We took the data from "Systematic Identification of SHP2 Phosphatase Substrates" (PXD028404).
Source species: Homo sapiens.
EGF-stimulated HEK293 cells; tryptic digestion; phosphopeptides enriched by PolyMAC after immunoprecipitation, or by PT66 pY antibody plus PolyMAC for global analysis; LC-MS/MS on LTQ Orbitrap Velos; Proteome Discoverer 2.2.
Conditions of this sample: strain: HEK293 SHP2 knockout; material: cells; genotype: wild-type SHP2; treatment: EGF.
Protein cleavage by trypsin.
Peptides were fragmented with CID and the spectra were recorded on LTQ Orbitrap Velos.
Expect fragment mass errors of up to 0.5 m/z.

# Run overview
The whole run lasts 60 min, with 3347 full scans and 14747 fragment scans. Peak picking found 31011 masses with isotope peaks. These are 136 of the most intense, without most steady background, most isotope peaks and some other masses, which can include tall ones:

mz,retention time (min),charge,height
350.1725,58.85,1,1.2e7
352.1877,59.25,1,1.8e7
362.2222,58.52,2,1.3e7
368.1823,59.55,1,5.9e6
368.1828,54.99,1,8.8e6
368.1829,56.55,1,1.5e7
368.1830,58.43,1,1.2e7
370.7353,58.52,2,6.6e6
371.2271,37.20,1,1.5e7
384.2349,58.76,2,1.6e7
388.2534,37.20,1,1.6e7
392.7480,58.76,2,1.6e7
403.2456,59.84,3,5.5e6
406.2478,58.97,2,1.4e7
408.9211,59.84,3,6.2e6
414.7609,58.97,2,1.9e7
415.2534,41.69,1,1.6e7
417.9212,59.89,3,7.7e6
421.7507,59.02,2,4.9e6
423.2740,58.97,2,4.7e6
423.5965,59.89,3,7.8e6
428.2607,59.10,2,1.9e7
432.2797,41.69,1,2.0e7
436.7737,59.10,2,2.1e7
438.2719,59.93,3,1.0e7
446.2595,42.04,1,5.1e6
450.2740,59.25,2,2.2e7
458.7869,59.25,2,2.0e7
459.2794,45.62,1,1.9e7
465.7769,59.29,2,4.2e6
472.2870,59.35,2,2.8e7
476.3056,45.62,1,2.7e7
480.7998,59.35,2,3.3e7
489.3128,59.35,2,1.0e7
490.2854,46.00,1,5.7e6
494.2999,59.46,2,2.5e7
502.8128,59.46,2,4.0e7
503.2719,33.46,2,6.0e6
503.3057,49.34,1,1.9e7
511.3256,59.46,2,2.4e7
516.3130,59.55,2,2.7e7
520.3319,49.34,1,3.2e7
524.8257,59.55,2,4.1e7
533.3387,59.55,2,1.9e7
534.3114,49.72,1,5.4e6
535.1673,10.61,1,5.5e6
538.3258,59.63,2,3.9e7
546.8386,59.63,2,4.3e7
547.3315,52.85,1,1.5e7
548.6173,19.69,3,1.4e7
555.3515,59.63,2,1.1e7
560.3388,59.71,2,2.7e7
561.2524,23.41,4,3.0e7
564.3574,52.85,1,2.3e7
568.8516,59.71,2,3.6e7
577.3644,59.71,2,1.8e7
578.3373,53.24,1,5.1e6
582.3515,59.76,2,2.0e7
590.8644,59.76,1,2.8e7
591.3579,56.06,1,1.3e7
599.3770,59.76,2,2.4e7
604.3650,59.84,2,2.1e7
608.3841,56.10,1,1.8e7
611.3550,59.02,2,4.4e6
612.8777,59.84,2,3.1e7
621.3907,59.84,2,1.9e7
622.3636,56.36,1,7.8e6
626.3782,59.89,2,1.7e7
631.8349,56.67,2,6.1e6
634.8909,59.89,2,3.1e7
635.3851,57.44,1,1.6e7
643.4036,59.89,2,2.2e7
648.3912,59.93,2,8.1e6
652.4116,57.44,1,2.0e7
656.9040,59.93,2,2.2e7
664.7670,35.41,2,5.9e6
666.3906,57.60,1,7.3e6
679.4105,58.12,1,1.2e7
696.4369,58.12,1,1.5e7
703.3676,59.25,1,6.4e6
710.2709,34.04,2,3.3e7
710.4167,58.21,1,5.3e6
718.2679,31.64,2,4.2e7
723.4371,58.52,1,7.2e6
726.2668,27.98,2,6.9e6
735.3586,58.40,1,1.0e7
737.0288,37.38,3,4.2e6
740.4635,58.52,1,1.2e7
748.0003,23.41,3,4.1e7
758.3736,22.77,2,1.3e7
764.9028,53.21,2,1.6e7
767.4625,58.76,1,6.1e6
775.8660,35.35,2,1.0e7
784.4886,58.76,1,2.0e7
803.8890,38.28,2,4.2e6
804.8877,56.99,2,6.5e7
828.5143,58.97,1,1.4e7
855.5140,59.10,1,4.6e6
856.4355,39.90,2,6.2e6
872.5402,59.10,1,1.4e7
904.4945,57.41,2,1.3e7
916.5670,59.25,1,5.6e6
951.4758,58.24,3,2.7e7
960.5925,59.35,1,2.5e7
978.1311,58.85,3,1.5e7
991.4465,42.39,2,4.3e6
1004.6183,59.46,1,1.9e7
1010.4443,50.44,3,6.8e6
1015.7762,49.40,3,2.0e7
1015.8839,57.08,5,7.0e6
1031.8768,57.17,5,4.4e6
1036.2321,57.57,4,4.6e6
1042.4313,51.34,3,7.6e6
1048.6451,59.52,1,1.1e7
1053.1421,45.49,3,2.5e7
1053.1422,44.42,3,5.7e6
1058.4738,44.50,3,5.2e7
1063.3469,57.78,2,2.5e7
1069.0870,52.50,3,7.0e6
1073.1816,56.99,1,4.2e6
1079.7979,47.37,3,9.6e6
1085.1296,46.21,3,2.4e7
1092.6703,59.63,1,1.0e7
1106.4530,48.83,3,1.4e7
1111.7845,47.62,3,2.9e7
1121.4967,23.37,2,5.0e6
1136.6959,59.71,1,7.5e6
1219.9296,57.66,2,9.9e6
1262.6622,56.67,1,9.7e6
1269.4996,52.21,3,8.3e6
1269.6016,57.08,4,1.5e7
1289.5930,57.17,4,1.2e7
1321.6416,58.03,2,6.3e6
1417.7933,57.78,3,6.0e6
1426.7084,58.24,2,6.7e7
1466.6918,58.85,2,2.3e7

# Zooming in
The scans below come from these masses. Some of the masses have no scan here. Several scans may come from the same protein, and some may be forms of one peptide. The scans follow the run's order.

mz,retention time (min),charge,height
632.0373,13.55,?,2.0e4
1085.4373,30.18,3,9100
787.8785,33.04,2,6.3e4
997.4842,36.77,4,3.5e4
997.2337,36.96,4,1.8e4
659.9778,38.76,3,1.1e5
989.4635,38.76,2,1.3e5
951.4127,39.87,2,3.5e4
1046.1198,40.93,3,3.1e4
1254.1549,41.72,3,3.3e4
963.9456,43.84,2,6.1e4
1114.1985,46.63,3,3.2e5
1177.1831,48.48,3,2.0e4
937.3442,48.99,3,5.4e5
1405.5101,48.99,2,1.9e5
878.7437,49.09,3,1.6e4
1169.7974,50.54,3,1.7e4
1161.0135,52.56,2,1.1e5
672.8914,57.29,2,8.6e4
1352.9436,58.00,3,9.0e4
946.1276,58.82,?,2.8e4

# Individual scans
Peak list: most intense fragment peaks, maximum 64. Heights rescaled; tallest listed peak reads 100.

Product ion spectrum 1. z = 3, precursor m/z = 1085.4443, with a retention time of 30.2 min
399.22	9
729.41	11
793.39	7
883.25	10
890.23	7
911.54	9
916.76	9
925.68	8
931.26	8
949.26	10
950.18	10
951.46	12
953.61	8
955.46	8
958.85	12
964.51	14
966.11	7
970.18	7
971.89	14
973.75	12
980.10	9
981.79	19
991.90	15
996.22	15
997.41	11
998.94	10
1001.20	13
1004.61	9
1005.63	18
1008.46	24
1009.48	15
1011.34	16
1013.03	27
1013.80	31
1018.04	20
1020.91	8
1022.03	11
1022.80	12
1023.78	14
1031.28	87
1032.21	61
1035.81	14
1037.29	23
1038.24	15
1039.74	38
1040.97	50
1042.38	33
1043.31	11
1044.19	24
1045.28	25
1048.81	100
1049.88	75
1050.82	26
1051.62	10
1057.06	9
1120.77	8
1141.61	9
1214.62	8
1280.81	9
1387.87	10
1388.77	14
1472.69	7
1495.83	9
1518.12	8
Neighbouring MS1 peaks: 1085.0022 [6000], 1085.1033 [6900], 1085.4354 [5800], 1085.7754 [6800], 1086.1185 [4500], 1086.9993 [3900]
Sequence: no confident match

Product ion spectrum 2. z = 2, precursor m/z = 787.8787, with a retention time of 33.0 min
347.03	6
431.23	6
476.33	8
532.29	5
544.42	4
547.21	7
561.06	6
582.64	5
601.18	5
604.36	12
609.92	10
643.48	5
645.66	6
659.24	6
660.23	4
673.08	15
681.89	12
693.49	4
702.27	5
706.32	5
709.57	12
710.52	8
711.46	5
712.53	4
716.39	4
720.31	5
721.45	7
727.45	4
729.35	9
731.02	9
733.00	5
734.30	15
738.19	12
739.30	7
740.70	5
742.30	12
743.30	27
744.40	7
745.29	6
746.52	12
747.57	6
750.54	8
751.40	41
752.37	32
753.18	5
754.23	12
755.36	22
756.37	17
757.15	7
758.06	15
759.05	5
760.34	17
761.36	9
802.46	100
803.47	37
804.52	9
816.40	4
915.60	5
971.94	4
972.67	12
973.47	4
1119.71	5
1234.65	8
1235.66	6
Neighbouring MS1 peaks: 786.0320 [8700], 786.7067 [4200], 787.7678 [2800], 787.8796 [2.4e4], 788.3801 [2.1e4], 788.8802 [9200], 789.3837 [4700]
Sequence: VLQDM(+15.99)GLPTGAEGRD (99%)
Protein: Interleukin enhancer-binding factor 3 (ILF3, Q12906)
Identified fragments: y4 = 476.33, y5 = 547.21, y6 = 604.36, b6-NH3 = 643.48, y13-H2O^2+ = 673.08, y13^2+ = 681.89, b7-H2O = 755.36, y8 = 802.46, y8 iso1 = 803.47, y9 = 915.60, y10 = 972.67, y11 = 1119.71, y12 = 1234.65, y12 iso1 = 1235.66

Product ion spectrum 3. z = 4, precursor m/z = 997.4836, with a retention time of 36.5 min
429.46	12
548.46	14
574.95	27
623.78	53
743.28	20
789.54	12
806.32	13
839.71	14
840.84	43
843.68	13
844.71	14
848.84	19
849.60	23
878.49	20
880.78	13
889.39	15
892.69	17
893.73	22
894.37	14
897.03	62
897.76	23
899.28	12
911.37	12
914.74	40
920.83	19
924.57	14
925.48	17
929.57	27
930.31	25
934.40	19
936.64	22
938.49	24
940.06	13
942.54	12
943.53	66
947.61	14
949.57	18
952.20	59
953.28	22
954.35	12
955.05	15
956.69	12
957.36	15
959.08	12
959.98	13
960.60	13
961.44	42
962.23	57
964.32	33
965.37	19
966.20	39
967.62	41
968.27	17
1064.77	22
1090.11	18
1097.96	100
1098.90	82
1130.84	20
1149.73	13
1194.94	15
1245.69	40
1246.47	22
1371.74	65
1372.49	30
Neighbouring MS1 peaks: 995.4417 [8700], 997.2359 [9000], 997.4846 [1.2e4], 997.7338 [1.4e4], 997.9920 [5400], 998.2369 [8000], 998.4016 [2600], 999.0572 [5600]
Sequence: GSYNRAPQQQPPPQQPPPPQPPPQQPPPPPSY(+79.97)SPAR at M+1 (25%); GSYNRAPQQQPPPQQPPPPQ(+0.98)PPPQQPPPPPSYS(+79.97)PAR (15%); GSYN(+0.98)RAPQQQPPPQQPPPPQPPPQQPPPPPSYS(+79.97)PAR (15%); GSYNRAPQQQPPPQQPPPPQPPPQQPPPPPSYS(+79.97)PAR at M+1 (10%)
Protein: Heterogeneous nuclear ribonucleoprotein U-like protein 1 (HNRNPUL1, Q9BUJ2), if the peptide is right
Identified fragments, taking the likeliest candidate: y10^2+ = 574.95, y6-NH3 = 743.28, b15^2+ = 839.71, y16^2+ = 897.03, b17^2+ = 936.64, b20^2+ = 1097.96, b22^2+ = 1194.94, y11 = 1245.69

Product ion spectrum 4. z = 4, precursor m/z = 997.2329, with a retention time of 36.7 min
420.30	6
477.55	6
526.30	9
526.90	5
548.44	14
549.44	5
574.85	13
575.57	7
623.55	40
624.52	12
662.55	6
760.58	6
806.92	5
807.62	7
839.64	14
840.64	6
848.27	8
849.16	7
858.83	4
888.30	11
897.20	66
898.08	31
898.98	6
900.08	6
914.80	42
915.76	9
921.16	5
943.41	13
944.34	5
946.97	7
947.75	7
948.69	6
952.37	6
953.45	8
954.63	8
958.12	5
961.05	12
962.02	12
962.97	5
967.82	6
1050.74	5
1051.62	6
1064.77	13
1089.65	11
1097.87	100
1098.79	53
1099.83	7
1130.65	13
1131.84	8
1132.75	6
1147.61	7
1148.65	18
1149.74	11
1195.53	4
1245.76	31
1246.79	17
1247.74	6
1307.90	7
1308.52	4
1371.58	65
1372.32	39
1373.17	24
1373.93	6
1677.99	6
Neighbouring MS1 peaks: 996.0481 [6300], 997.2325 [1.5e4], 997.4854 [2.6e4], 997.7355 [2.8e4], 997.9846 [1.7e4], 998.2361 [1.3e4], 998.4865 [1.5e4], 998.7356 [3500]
Sequence: GSYNRAPQQQPPPQQPPPPQPPPQQPPPPPSYS(+79.97)PAR (65%); GSYNRAPQQQPPPQQPPPPQPPPQQPPPPPSY(+79.97)SPAR (15%); GSYNRAPQQQPPPQQPPPPQPPPQQPPPPPS(+79.97)YSPAR (10%)
The doubt is over which residue is modified.
Protein: Heterogeneous nuclear ribonucleoprotein U-like protein 1 (HNRNPUL1, Q9BUJ2)
Identified fragments, taking the likeliest candidate: y9-H3PO4^2+ = 477.55, y11^2+ = 623.55, y6-H3PO4 = 662.55, y6 = 760.58, b16^2+ = 888.30, y16^2+ = 897.20, y9-H3PO4 = 953.45, y8 = 954.63, y10-H3PO4 = 1050.74, y9 = 1051.62, b20^2+ = 1097.87, b10 = 1130.65, b10 iso1 = 1131.84, y11-H3PO4 = 1147.61, y10 = 1148.65, y10 iso1 = 1149.74, y11 = 1245.76, y11 iso1 = 1246.79, b25^2+ = 1371.58, b15 = 1677.99

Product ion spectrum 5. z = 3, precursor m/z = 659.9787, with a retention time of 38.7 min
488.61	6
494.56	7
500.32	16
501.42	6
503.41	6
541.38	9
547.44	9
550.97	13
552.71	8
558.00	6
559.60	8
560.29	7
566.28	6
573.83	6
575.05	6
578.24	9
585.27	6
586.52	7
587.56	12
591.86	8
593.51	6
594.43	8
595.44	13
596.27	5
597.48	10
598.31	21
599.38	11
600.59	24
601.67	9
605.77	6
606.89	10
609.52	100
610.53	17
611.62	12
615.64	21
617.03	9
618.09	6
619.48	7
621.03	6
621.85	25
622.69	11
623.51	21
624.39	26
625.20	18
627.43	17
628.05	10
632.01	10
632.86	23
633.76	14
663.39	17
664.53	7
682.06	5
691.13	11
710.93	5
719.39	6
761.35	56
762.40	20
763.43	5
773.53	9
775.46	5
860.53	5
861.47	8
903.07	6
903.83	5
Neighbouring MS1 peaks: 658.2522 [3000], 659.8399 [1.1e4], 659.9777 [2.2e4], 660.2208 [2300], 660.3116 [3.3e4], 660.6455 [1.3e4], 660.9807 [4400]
Sequence: RNYILDQTNVYGS(+79.97)AQR (99%)
Protein: Heterogeneous nuclear ribonucleoprotein U-like protein 1 (HNRNPUL1, Q9BUJ2)
Identified fragments: y5-H3PO4 = 500.32, y5-H3PO4 iso1 = 501.42, y4 = 541.38, b4 = 547.44, y5 = 598.31, y5 iso1 = 599.38, b10^2+ = 609.52, prec-H3PO4^3+ = 627.43, y6-H3PO4 = 663.39, y6-H3PO4 iso1 = 664.53, b11^2+ = 691.13, y6 = 761.35, b6 = 775.46

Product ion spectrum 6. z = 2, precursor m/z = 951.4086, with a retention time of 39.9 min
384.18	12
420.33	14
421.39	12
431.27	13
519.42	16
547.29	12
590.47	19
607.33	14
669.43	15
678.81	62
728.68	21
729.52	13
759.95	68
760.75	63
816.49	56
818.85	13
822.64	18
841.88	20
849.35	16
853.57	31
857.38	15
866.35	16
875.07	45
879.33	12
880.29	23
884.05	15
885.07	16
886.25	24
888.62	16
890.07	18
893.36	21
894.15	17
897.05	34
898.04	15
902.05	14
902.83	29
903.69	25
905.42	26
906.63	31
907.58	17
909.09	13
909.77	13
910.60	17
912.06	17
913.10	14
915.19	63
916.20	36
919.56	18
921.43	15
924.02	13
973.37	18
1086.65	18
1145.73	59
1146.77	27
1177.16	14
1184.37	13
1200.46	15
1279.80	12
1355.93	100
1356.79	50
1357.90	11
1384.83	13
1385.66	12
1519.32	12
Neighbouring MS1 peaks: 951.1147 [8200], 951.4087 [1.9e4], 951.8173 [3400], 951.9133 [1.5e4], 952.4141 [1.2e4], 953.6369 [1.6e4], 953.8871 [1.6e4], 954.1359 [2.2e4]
Sequence: S(+79.97)SEYPISQNPEGLSADK (65%); SS(+79.97)EYPISQNPEGLSADK (25%)
The doubt is over which residue is modified.
Protein: Breast cancer type 1 susceptibility protein (BRCA1, P38398)
Identified fragments, taking the likeliest candidate: b3 = 384.18, y4 = 420.33, a4 = 519.42, b4 = 547.29, y6 = 590.47, y13^2+ = 678.81, y14^2+ = 759.95, y8 = 816.49, prec-H3PO4^2+ = 902.83, b9 = 1086.65, y11 = 1145.73, y11 iso1 = 1146.77, y13 = 1355.93, y13 iso1 = 1356.79, b13-H3PO4 = 1384.83, b13-H3PO4 iso1 = 1385.66

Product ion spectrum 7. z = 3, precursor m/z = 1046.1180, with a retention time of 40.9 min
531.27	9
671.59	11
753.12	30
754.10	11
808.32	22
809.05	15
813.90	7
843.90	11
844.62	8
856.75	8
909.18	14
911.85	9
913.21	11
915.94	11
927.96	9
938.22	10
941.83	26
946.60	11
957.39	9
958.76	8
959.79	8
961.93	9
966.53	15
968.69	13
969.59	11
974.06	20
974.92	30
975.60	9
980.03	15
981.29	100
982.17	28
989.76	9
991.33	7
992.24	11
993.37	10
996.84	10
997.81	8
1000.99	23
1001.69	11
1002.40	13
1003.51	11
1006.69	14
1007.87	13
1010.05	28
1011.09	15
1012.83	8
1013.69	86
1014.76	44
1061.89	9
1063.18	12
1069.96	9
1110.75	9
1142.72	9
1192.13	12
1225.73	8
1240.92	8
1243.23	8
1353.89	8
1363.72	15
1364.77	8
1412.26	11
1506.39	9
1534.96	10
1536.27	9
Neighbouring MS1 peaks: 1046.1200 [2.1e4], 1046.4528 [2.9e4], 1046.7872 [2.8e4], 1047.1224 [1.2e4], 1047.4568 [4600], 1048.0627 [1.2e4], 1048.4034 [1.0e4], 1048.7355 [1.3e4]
Sequence: S(+79.97)EPVKEESS(+79.97)ELEQPFAQDTSSVGPDRK (45%); S(+79.97)EPVKEES(+79.97)SELEQPFAQDTSSVGPDRK (30%); SEPVKEES(+79.97)S(+79.97)ELEQPFAQDTSSVGPDRK (10%)
The doubt is over which residue is modified.
Protein: Scaffold attachment factor B1 (SAFB, Q15424) (or a close relative)
Identified fragments, taking the likeliest candidate: y10^2+ = 531.27, y6 = 671.59, y14^2+ = 753.12, y17^2+ = 938.22, y9 = 946.60, b8 = 966.53, b17-H3PO4^2+ = 989.76, y18^2+ = 1002.40, prec-H3PO4^3+ = 1013.69

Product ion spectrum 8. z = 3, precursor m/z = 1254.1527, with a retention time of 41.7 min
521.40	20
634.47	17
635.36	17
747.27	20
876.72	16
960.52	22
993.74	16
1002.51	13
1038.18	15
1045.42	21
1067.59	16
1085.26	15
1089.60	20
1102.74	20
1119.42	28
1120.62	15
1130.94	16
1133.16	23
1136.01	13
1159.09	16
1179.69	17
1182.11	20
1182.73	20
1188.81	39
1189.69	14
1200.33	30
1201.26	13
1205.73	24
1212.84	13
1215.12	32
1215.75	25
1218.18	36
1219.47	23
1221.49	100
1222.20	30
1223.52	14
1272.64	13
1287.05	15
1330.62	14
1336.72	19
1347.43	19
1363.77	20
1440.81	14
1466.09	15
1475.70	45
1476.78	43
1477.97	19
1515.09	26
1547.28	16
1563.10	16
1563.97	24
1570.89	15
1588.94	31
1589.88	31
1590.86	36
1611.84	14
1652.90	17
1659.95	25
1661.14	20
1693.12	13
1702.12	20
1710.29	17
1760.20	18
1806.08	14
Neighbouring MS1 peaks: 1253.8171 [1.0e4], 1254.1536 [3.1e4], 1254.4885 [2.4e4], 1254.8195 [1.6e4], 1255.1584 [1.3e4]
Sequence: TGEEREEEEEEQIS(+79.97)ESES(+79.97)EDEEN(+0.98)EIIYNPK (40%); TGEEREEEEEEQISES(+79.97)ES(+79.97)EDEENEIIYNPK at M+1 (15%); TGEEREEEEEEQIS(+79.97)ES(+79.97)ESEDEENEIIYNPK at M+1 (15%); TGEEREEEEEEQIS(+79.97)ESES(+79.97)EDEENEIIYNPK at M+1 (15%)
Protein: Splicing factor 3A subunit 3 (SF3A3, Q12874)
Identified fragments, taking the likeliest candidate: y4 = 521.40, y5 = 634.47, y7 = 876.72, b8 = 960.52, y17-H3PO4^2+ = 1038.18, b9 = 1089.60, prec-H3PO4^3+ = 1221.49, b11-NH3 = 1330.62, y21^2+ or b22-H3PO4^2+ = 1336.72, b12 = 1475.70, b12 iso1 = 1476.78, b25-H3PO4^2+ = 1515.09, b13 = 1588.94, b13 iso1 = 1589.88, b26-H2O^2+ = 1611.84, b27^2+ = 1702.12, b28-H3PO4^2+ = 1710.29

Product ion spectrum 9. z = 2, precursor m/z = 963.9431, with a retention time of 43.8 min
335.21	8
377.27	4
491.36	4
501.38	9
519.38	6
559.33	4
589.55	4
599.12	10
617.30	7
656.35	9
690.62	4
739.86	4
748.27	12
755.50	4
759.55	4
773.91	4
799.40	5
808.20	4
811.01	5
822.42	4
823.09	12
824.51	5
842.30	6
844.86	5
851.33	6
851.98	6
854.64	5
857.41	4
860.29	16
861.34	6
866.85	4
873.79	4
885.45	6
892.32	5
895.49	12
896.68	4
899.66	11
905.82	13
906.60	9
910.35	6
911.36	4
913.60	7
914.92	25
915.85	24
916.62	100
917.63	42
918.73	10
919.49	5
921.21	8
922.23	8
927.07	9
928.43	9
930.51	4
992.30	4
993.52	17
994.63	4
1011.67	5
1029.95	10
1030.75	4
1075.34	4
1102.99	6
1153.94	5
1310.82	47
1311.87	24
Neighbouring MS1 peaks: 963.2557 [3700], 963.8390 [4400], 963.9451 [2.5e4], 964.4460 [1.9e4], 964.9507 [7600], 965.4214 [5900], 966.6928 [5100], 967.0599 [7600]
Sequence: (-17.03)-QPGS(+79.97)PSPPSIPETGQGVTK (80%); (-17.03)-QPGSPS(+79.97)PPSIPETGQGVTK (5%)
The doubt is over which residue is modified.
Protein: Zinc finger protein 385A (ZNF385A, Q96PM9)
Identified fragments, taking the likeliest candidate: b4-H3PO4 = 335.21, b6-H3PO4 = 519.38, y6 = 589.55, b6 = 617.30, y15^2+ = 748.27, y17^2+ = 860.29, y18-H2O^2+ or y9-NH3 = 899.66, b10-H3PO4 = 913.60, prec-H3PO4^2+ = 914.92, y9 = 916.62, y9 iso1 = 917.63, b10-H2O = 993.52, y10 = 1029.95, y13 = 1310.82, y13 iso1 = 1311.87

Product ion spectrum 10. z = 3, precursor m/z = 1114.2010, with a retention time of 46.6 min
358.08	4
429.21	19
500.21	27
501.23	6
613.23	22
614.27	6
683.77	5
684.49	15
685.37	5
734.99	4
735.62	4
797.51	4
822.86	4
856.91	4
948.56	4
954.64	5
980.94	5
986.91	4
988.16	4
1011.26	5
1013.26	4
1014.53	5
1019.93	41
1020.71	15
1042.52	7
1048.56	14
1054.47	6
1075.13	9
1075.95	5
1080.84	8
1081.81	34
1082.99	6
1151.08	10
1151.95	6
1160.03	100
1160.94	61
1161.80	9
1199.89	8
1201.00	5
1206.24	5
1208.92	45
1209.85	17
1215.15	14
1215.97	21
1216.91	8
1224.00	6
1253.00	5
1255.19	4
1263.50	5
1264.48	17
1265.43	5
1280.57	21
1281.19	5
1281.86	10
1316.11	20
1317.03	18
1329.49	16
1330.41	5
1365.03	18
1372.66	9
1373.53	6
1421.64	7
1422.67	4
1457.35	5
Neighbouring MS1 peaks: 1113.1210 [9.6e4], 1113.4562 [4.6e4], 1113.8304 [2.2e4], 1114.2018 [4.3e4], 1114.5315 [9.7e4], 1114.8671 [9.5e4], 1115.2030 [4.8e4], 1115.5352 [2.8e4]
Sequence: (+42.01)-ADEAALALQPGGS(+79.97)PSAAGADREAASSPAGEPLRK (80%)
Protein: NAD-dependent protein deacetylase sirtuin-1 (SIRT1, Q96EB6), if the peptide is right
Identified fragments: b3 = 358.08, b4 = 429.21, b5 = 500.21, b5 iso1 = 501.23, b6 = 613.23, b6 iso1 = 614.27, b7 = 684.49, b7 iso1 = 685.37, y14^2+ = 734.99, b8 = 797.51, y9 = 954.64, y21^2+ = 1019.93, prec-H3PO4^3+ = 1081.81, y24^2+ = 1160.03, y25^2+ = 1208.92, y27-H3PO4^2+ = 1280.57, y28-H3PO4^2+ = 1316.11, y27^2+ = 1329.49, y28^2+ = 1365.03, a14 or y29-H3PO4^2+ = 1372.66

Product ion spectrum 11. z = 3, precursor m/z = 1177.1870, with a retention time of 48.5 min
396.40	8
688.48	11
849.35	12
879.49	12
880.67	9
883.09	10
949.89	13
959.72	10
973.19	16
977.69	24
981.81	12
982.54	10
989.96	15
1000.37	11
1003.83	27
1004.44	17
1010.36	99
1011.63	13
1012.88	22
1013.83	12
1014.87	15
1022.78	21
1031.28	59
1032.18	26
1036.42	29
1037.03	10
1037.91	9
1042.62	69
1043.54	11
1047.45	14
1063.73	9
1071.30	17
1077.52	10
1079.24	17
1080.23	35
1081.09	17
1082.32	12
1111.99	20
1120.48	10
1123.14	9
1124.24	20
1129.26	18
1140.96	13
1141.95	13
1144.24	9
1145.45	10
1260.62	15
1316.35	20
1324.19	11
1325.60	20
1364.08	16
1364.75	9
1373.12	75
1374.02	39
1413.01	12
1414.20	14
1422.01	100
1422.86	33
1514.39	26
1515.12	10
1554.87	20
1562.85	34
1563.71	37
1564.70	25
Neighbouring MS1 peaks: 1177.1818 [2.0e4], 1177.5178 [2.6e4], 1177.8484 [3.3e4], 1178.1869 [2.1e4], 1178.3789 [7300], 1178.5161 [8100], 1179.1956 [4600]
Sequence: EYIPGQPPLS(+79.97)QSSDSS(+79.97)PTRNSEPAGLETPEAK (40%); EYIPGQPPLS(+79.97)QS(+79.97)SDSSPTRNSEPAGLETPEAK (20%); EYIPGQPPLS(+79.97)QSS(+79.97)DSSPTRNSEPAGLETPEAK (5%); EYIPGQPPLS(+79.97)QSSDS(+79.97)SPTRNSEPAGLETPEAK (5%)
The doubt is over which residue is modified.
Protein: Bifunctional glutamate/proline--tRNA ligase (EPRS1, P07814), if the peptide is right
Identified fragments, taking the likeliest candidate: b6 = 688.48, y16^2+ = 849.35, y29^3+ = 1042.62, y30^3+ = 1080.23, y21^2+ = 1120.48, b10-NH3 = 1145.45, y13-NH3 = 1325.60, y25^2+ = 1373.12, y26^2+ = 1422.01, y28^2+ = 1514.39, y29^2+ = 1562.85

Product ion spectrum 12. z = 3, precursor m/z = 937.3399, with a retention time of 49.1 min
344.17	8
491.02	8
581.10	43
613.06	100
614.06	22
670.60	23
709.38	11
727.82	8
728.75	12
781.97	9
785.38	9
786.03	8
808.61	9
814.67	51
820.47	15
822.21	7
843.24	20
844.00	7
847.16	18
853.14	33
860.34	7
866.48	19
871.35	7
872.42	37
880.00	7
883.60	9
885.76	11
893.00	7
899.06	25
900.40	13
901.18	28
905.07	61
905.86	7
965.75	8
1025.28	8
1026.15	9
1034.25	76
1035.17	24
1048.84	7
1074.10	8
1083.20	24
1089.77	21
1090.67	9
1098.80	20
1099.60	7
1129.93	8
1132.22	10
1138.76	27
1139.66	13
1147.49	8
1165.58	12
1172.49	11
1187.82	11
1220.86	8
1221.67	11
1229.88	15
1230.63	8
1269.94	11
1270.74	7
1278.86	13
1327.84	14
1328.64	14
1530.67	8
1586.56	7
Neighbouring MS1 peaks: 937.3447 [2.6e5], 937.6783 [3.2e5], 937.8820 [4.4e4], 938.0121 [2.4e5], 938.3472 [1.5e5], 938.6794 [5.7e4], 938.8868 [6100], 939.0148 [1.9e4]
Sequence: GVDFES(+79.97)S(+79.97)EDDDDDPFM(+15.99)NTSSLRR (99%)
Protein: Double-strand break repair protein MRE11 (MRE11, P49959)
Identified fragments: y8^2+ = 491.02, y10^2+ = 613.06, y11^2+ = 670.60, y12^2+ = 727.82, y13^2+ = 785.38, y20-H3PO4^3+ = 814.67, y14^2+ = 843.24, y20^3+ = 847.16, y15^2+ = 900.40, prec-H3PO4^3+ = 905.07, y17^2+ = 1048.84, y18-H3PO4^2+ = 1083.20, y18^2+ = 1132.22, y19-H3PO4^2+ = 1147.49, y20^2+ or b22-H3PO4^2+ = 1269.94, y21^2+ or y22-H3PO4^2+ = 1327.84, b13 = 1586.56

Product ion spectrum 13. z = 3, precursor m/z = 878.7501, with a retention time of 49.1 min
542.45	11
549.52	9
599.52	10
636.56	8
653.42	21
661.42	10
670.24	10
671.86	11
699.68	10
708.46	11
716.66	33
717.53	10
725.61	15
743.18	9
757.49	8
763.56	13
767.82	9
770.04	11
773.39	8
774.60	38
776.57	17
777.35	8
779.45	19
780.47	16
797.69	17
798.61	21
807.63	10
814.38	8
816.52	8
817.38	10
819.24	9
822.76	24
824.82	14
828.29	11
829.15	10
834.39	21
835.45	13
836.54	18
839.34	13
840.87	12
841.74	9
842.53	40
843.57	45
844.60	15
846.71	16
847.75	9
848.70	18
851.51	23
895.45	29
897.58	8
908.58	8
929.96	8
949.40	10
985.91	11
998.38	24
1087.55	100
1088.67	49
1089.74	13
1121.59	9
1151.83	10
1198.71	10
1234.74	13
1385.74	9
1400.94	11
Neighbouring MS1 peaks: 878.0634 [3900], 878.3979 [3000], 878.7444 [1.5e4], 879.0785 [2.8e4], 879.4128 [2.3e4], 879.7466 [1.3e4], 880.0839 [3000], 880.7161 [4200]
Sequence: RQS(+79.97)STPSAPELGQQPDVNISEWK (30%); RQSS(+79.97)TPSAPELGQQPDVNISEWK (30%); RQSST(+79.97)PSAPELGQQPDVNISEWK (25%); RQSSTPS(+79.97)APELGQQPDVNISEWK (10%)
The doubt is over which residue is modified.
Protein: Phosphorylase b kinase regulatory subunit beta (PHKB, Q93100)
Identified fragments, taking the likeliest candidate: b5-H3PO4 = 542.45, y4 = 549.52, b14-H3PO4^2+ = 725.61, y13^2+ = 757.49, b14^2+ = 774.60, y6 = 776.57, b8 = 895.45, b17^2+ = 929.96, y18^2+ = 998.38, y9 = 1087.55, y9 iso1 = 1088.67, b10 = 1121.59, b21^2+ = 1151.83, y10-NH3 = 1198.71, b11 = 1234.74, y12 = 1400.94

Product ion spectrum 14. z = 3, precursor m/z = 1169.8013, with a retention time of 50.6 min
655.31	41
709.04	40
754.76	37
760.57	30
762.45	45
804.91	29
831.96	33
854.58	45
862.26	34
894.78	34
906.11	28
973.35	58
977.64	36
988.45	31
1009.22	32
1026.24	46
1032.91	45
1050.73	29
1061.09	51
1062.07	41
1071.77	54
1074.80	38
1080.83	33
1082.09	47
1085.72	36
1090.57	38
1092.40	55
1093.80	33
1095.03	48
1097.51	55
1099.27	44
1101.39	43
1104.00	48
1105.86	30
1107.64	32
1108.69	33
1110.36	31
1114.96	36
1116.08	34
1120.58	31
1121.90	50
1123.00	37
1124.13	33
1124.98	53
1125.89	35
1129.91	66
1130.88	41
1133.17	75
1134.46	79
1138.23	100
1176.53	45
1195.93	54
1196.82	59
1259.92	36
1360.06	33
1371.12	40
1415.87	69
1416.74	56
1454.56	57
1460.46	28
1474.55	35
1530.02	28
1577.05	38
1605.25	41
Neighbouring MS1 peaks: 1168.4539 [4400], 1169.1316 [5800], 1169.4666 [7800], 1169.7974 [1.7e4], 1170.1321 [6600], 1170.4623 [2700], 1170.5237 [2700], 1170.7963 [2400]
Sequence: unidentified

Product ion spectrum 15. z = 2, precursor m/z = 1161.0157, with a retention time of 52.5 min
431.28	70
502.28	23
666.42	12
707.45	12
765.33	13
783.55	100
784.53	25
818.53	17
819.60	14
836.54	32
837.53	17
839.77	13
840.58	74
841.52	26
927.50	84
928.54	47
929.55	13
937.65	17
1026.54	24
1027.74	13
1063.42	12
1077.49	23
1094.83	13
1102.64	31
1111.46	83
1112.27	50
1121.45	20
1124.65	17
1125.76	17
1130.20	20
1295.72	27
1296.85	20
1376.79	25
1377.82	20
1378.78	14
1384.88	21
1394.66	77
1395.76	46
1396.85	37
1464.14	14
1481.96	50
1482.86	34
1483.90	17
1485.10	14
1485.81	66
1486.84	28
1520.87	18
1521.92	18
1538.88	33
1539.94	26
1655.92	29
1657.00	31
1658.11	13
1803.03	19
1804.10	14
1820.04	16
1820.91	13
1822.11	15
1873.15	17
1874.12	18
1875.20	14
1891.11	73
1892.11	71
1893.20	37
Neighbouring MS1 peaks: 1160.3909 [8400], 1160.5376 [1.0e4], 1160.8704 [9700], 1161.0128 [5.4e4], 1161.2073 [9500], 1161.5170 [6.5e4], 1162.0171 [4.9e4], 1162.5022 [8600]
Sequence: NVM(+15.99)SAFGLTDDQVSGPPSAPAED (99%)
Protein: Protein TFG (TFG, Q92734)
Identified fragments: y4 or b4-NH3 = 431.28, y5 or b5-NH3 = 502.28, b6 = 666.42, y8 = 783.55, y8 iso1 = 784.53, b8-H2O = 818.53, b8 = 836.54, b8 iso1 = 837.53, y9 = 840.58, y9 iso1 = 841.52, y10 = 927.50, y10 iso1 = 928.54, b9 = 937.65, y11 = 1026.54, b12 = 1295.72, b12 iso1 = 1296.85, b13-H2O = 1376.79, b13-H2O iso1 = 1377.82, y14 = 1384.88, b13 = 1394.66, b13 iso1 = 1395.76, b14 = 1481.96, b14 iso1 = 1482.86, y15 = 1485.81, y15 iso1 = 1486.84, b15-H2O = 1520.87, b15-H2O iso1 = 1521.92, b15 = 1538.88, b15 iso1 = 1539.94, y17 = 1655.92, y17 iso1 = 1657.00, y18 = 1803.03, y18 iso1 = 1804.10, b18 = 1820.04, b18 iso1 = 1820.91, b19 = 1891.11, b19 iso1 = 1892.11

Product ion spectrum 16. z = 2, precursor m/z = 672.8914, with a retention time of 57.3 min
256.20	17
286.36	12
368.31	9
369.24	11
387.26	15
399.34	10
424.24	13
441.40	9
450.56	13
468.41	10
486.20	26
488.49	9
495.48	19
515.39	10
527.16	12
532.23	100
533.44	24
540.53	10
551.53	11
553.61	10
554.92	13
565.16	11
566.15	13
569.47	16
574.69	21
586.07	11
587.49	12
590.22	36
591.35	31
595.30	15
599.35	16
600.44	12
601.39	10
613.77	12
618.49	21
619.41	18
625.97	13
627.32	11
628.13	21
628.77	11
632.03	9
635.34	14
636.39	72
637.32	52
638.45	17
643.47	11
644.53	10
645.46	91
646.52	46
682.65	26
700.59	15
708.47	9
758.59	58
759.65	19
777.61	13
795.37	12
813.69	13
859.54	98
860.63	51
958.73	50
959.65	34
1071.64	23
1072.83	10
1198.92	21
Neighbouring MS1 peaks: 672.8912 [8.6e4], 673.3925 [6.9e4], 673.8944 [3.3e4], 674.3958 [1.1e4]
Sequence: SSVIVTLLDQAAK (99%)
Protein: NAD-dependent protein deacetylase sirtuin-1 (SIRT1, Q96EB6)
Identified fragments: b3-H2O = 256.20, b4-H2O = 369.24, b4 = 387.26, y4-H2O = 399.34, b5-H2O = 468.41, b5 = 486.20, y5-NH3 = 515.39, y5 = 532.23, b6-H2O = 569.47, y11^2+ = 586.07, b6 = 587.49, y6 = 645.46, y6 iso1 = 646.52, b7 = 700.59, y7 = 758.59, y7 iso1 = 759.65, b8 = 813.69, y8 = 859.54, y8 iso1 = 860.63, y9 = 958.73, y9 iso1 = 959.65, y10 = 1071.64, y10 iso1 = 1072.83, b12 = 1198.92

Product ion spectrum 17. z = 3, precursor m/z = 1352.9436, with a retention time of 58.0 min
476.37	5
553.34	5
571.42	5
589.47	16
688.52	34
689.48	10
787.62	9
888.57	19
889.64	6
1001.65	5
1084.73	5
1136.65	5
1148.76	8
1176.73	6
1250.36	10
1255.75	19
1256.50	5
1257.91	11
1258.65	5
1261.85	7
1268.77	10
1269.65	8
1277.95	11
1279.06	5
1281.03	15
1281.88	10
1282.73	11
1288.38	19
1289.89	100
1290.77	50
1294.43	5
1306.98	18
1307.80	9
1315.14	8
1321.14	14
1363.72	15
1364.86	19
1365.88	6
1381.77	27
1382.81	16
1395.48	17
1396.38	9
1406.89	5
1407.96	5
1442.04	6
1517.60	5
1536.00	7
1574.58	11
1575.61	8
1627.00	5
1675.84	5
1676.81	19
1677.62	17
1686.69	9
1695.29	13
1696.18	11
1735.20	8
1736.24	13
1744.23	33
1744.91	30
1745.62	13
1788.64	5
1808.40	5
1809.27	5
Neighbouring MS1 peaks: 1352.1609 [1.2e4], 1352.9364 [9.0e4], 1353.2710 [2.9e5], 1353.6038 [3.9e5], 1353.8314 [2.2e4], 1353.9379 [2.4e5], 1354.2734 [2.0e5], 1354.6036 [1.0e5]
Sequence: LNTLEPLEDQDLPM(+15.99)NELDES(+79.97)EEEEM(+15.99)ITVVLEEAK (98%)
Protein: Protein LTV1 homolog (LTV1, Q96GA3)
Identified fragments: y4 = 476.37, b5-H2O = 553.34, y5 = 589.47, y6 = 688.52, y6 iso1 = 689.48, y7 = 787.62, y8 = 888.57, y8 iso1 = 889.64, y9 = 1001.65, b10-NH3 = 1136.65, y10 = 1148.76, b21^2+ = 1261.85, b11 = 1268.77, b11 iso1 = 1269.65, y22-H3PO4^2+ or y21^2+ = 1289.89, b12-H2O = 1363.72, b12-NH3 = 1364.86, b12-NH3 iso1 = 1365.88, b12 = 1381.77, b12 iso1 = 1382.81, y23^2+ = 1395.48, y12 = 1406.89, y12 iso1 = 1407.96, y13 = 1536.00, y26^2+ = 1574.58, b27-H2O^2+ = 1627.00, y28^2+ = 1695.29, y29^2+ = 1744.23, y30^2+ = 1808.40

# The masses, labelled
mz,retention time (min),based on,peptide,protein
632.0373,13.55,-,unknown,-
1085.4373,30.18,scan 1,unknown,-
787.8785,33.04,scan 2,VLQDM(+15.99)GLPTGAEGRD,ILF3
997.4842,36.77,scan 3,GSYNRAPQQQPPPQQPPPPQPPPQQPPPPPSY(+79.97)SPAR at M+1 (only a guess),"HNRNPUL1, if the peptide is right"
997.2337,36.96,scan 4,GSYNRAPQQQPPPQQPPPPQPPPQQPPPPPSYS(+79.97)PAR (site uncertain),HNRNPUL1
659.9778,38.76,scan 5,RNYILDQTNVYGS(+79.97)AQR,HNRNPUL1
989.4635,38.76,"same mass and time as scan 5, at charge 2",RNYILDQTNVYGS(+79.97)AQR,HNRNPUL1
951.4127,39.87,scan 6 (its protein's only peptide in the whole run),S(+79.97)SEYPISQNPEGLSADK (site uncertain),BRCA1 (rests on one peptide)
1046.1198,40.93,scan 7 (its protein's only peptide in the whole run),S(+79.97)EPVKEESS(+79.97)ELEQPFAQDTSSVGPDRK (site uncertain),SAFB (or a close relative) (rests on one peptide)
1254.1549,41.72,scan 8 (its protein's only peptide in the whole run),TGEEREEEEEEQIS(+79.97)ESES(+79.97)EDEEN(+0.98)EIIYNPK (modification uncertain),SF3A3 (rests on one peptide)
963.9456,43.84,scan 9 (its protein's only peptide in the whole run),(-17.03)-QPGS(+79.97)PSPPSIPETGQGVTK (site uncertain),ZNF385A (rests on one peptide)
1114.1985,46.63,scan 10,(+42.01)-ADEAALALQPGGS(+79.97)PSAAGADREAASSPAGEPLRK (uncertain),"SIRT1, if the peptide is right"
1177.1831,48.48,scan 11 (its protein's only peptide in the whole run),EYIPGQPPLS(+79.97)QSSDSS(+79.97)PTRNSEPAGLETPEAK (only a guess),"EPRS1, if the peptide is right (rests on one peptide)"
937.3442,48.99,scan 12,GVDFES(+79.97)S(+79.97)EDDDDDPFM(+15.99)NTSSLRR,MRE11
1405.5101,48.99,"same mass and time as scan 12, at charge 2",GVDFES(+79.97)S(+79.97)EDDDDDPFM(+15.99)NTSSLRR,MRE11
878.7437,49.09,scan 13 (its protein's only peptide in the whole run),RQS(+79.97)STPSAPELGQQPDVNISEWK (site uncertain),PHKB (rests on one peptide)
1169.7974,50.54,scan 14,unknown,-
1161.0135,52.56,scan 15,NVM(+15.99)SAFGLTDDQVSGPPSAPAED,TFG
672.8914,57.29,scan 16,SSVIVTLLDQAAK,SIRT1
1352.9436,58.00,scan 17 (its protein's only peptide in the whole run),LNTLEPLEDQDLPM(+15.99)NELDES(+79.97)EEEEM(+15.99)ITVVLEEAK,LTV1 (rests on one peptide)
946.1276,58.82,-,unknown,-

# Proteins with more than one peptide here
- Scans 4 and 5: 2 peptides of Heterogeneous nuclear ribonucleoprotein U-like protein 1 (HNRNPUL1, Q9BUJ2). These scans cover residues 500-515 and 686-721 of its 856 residues. Scan 3 may belong here too.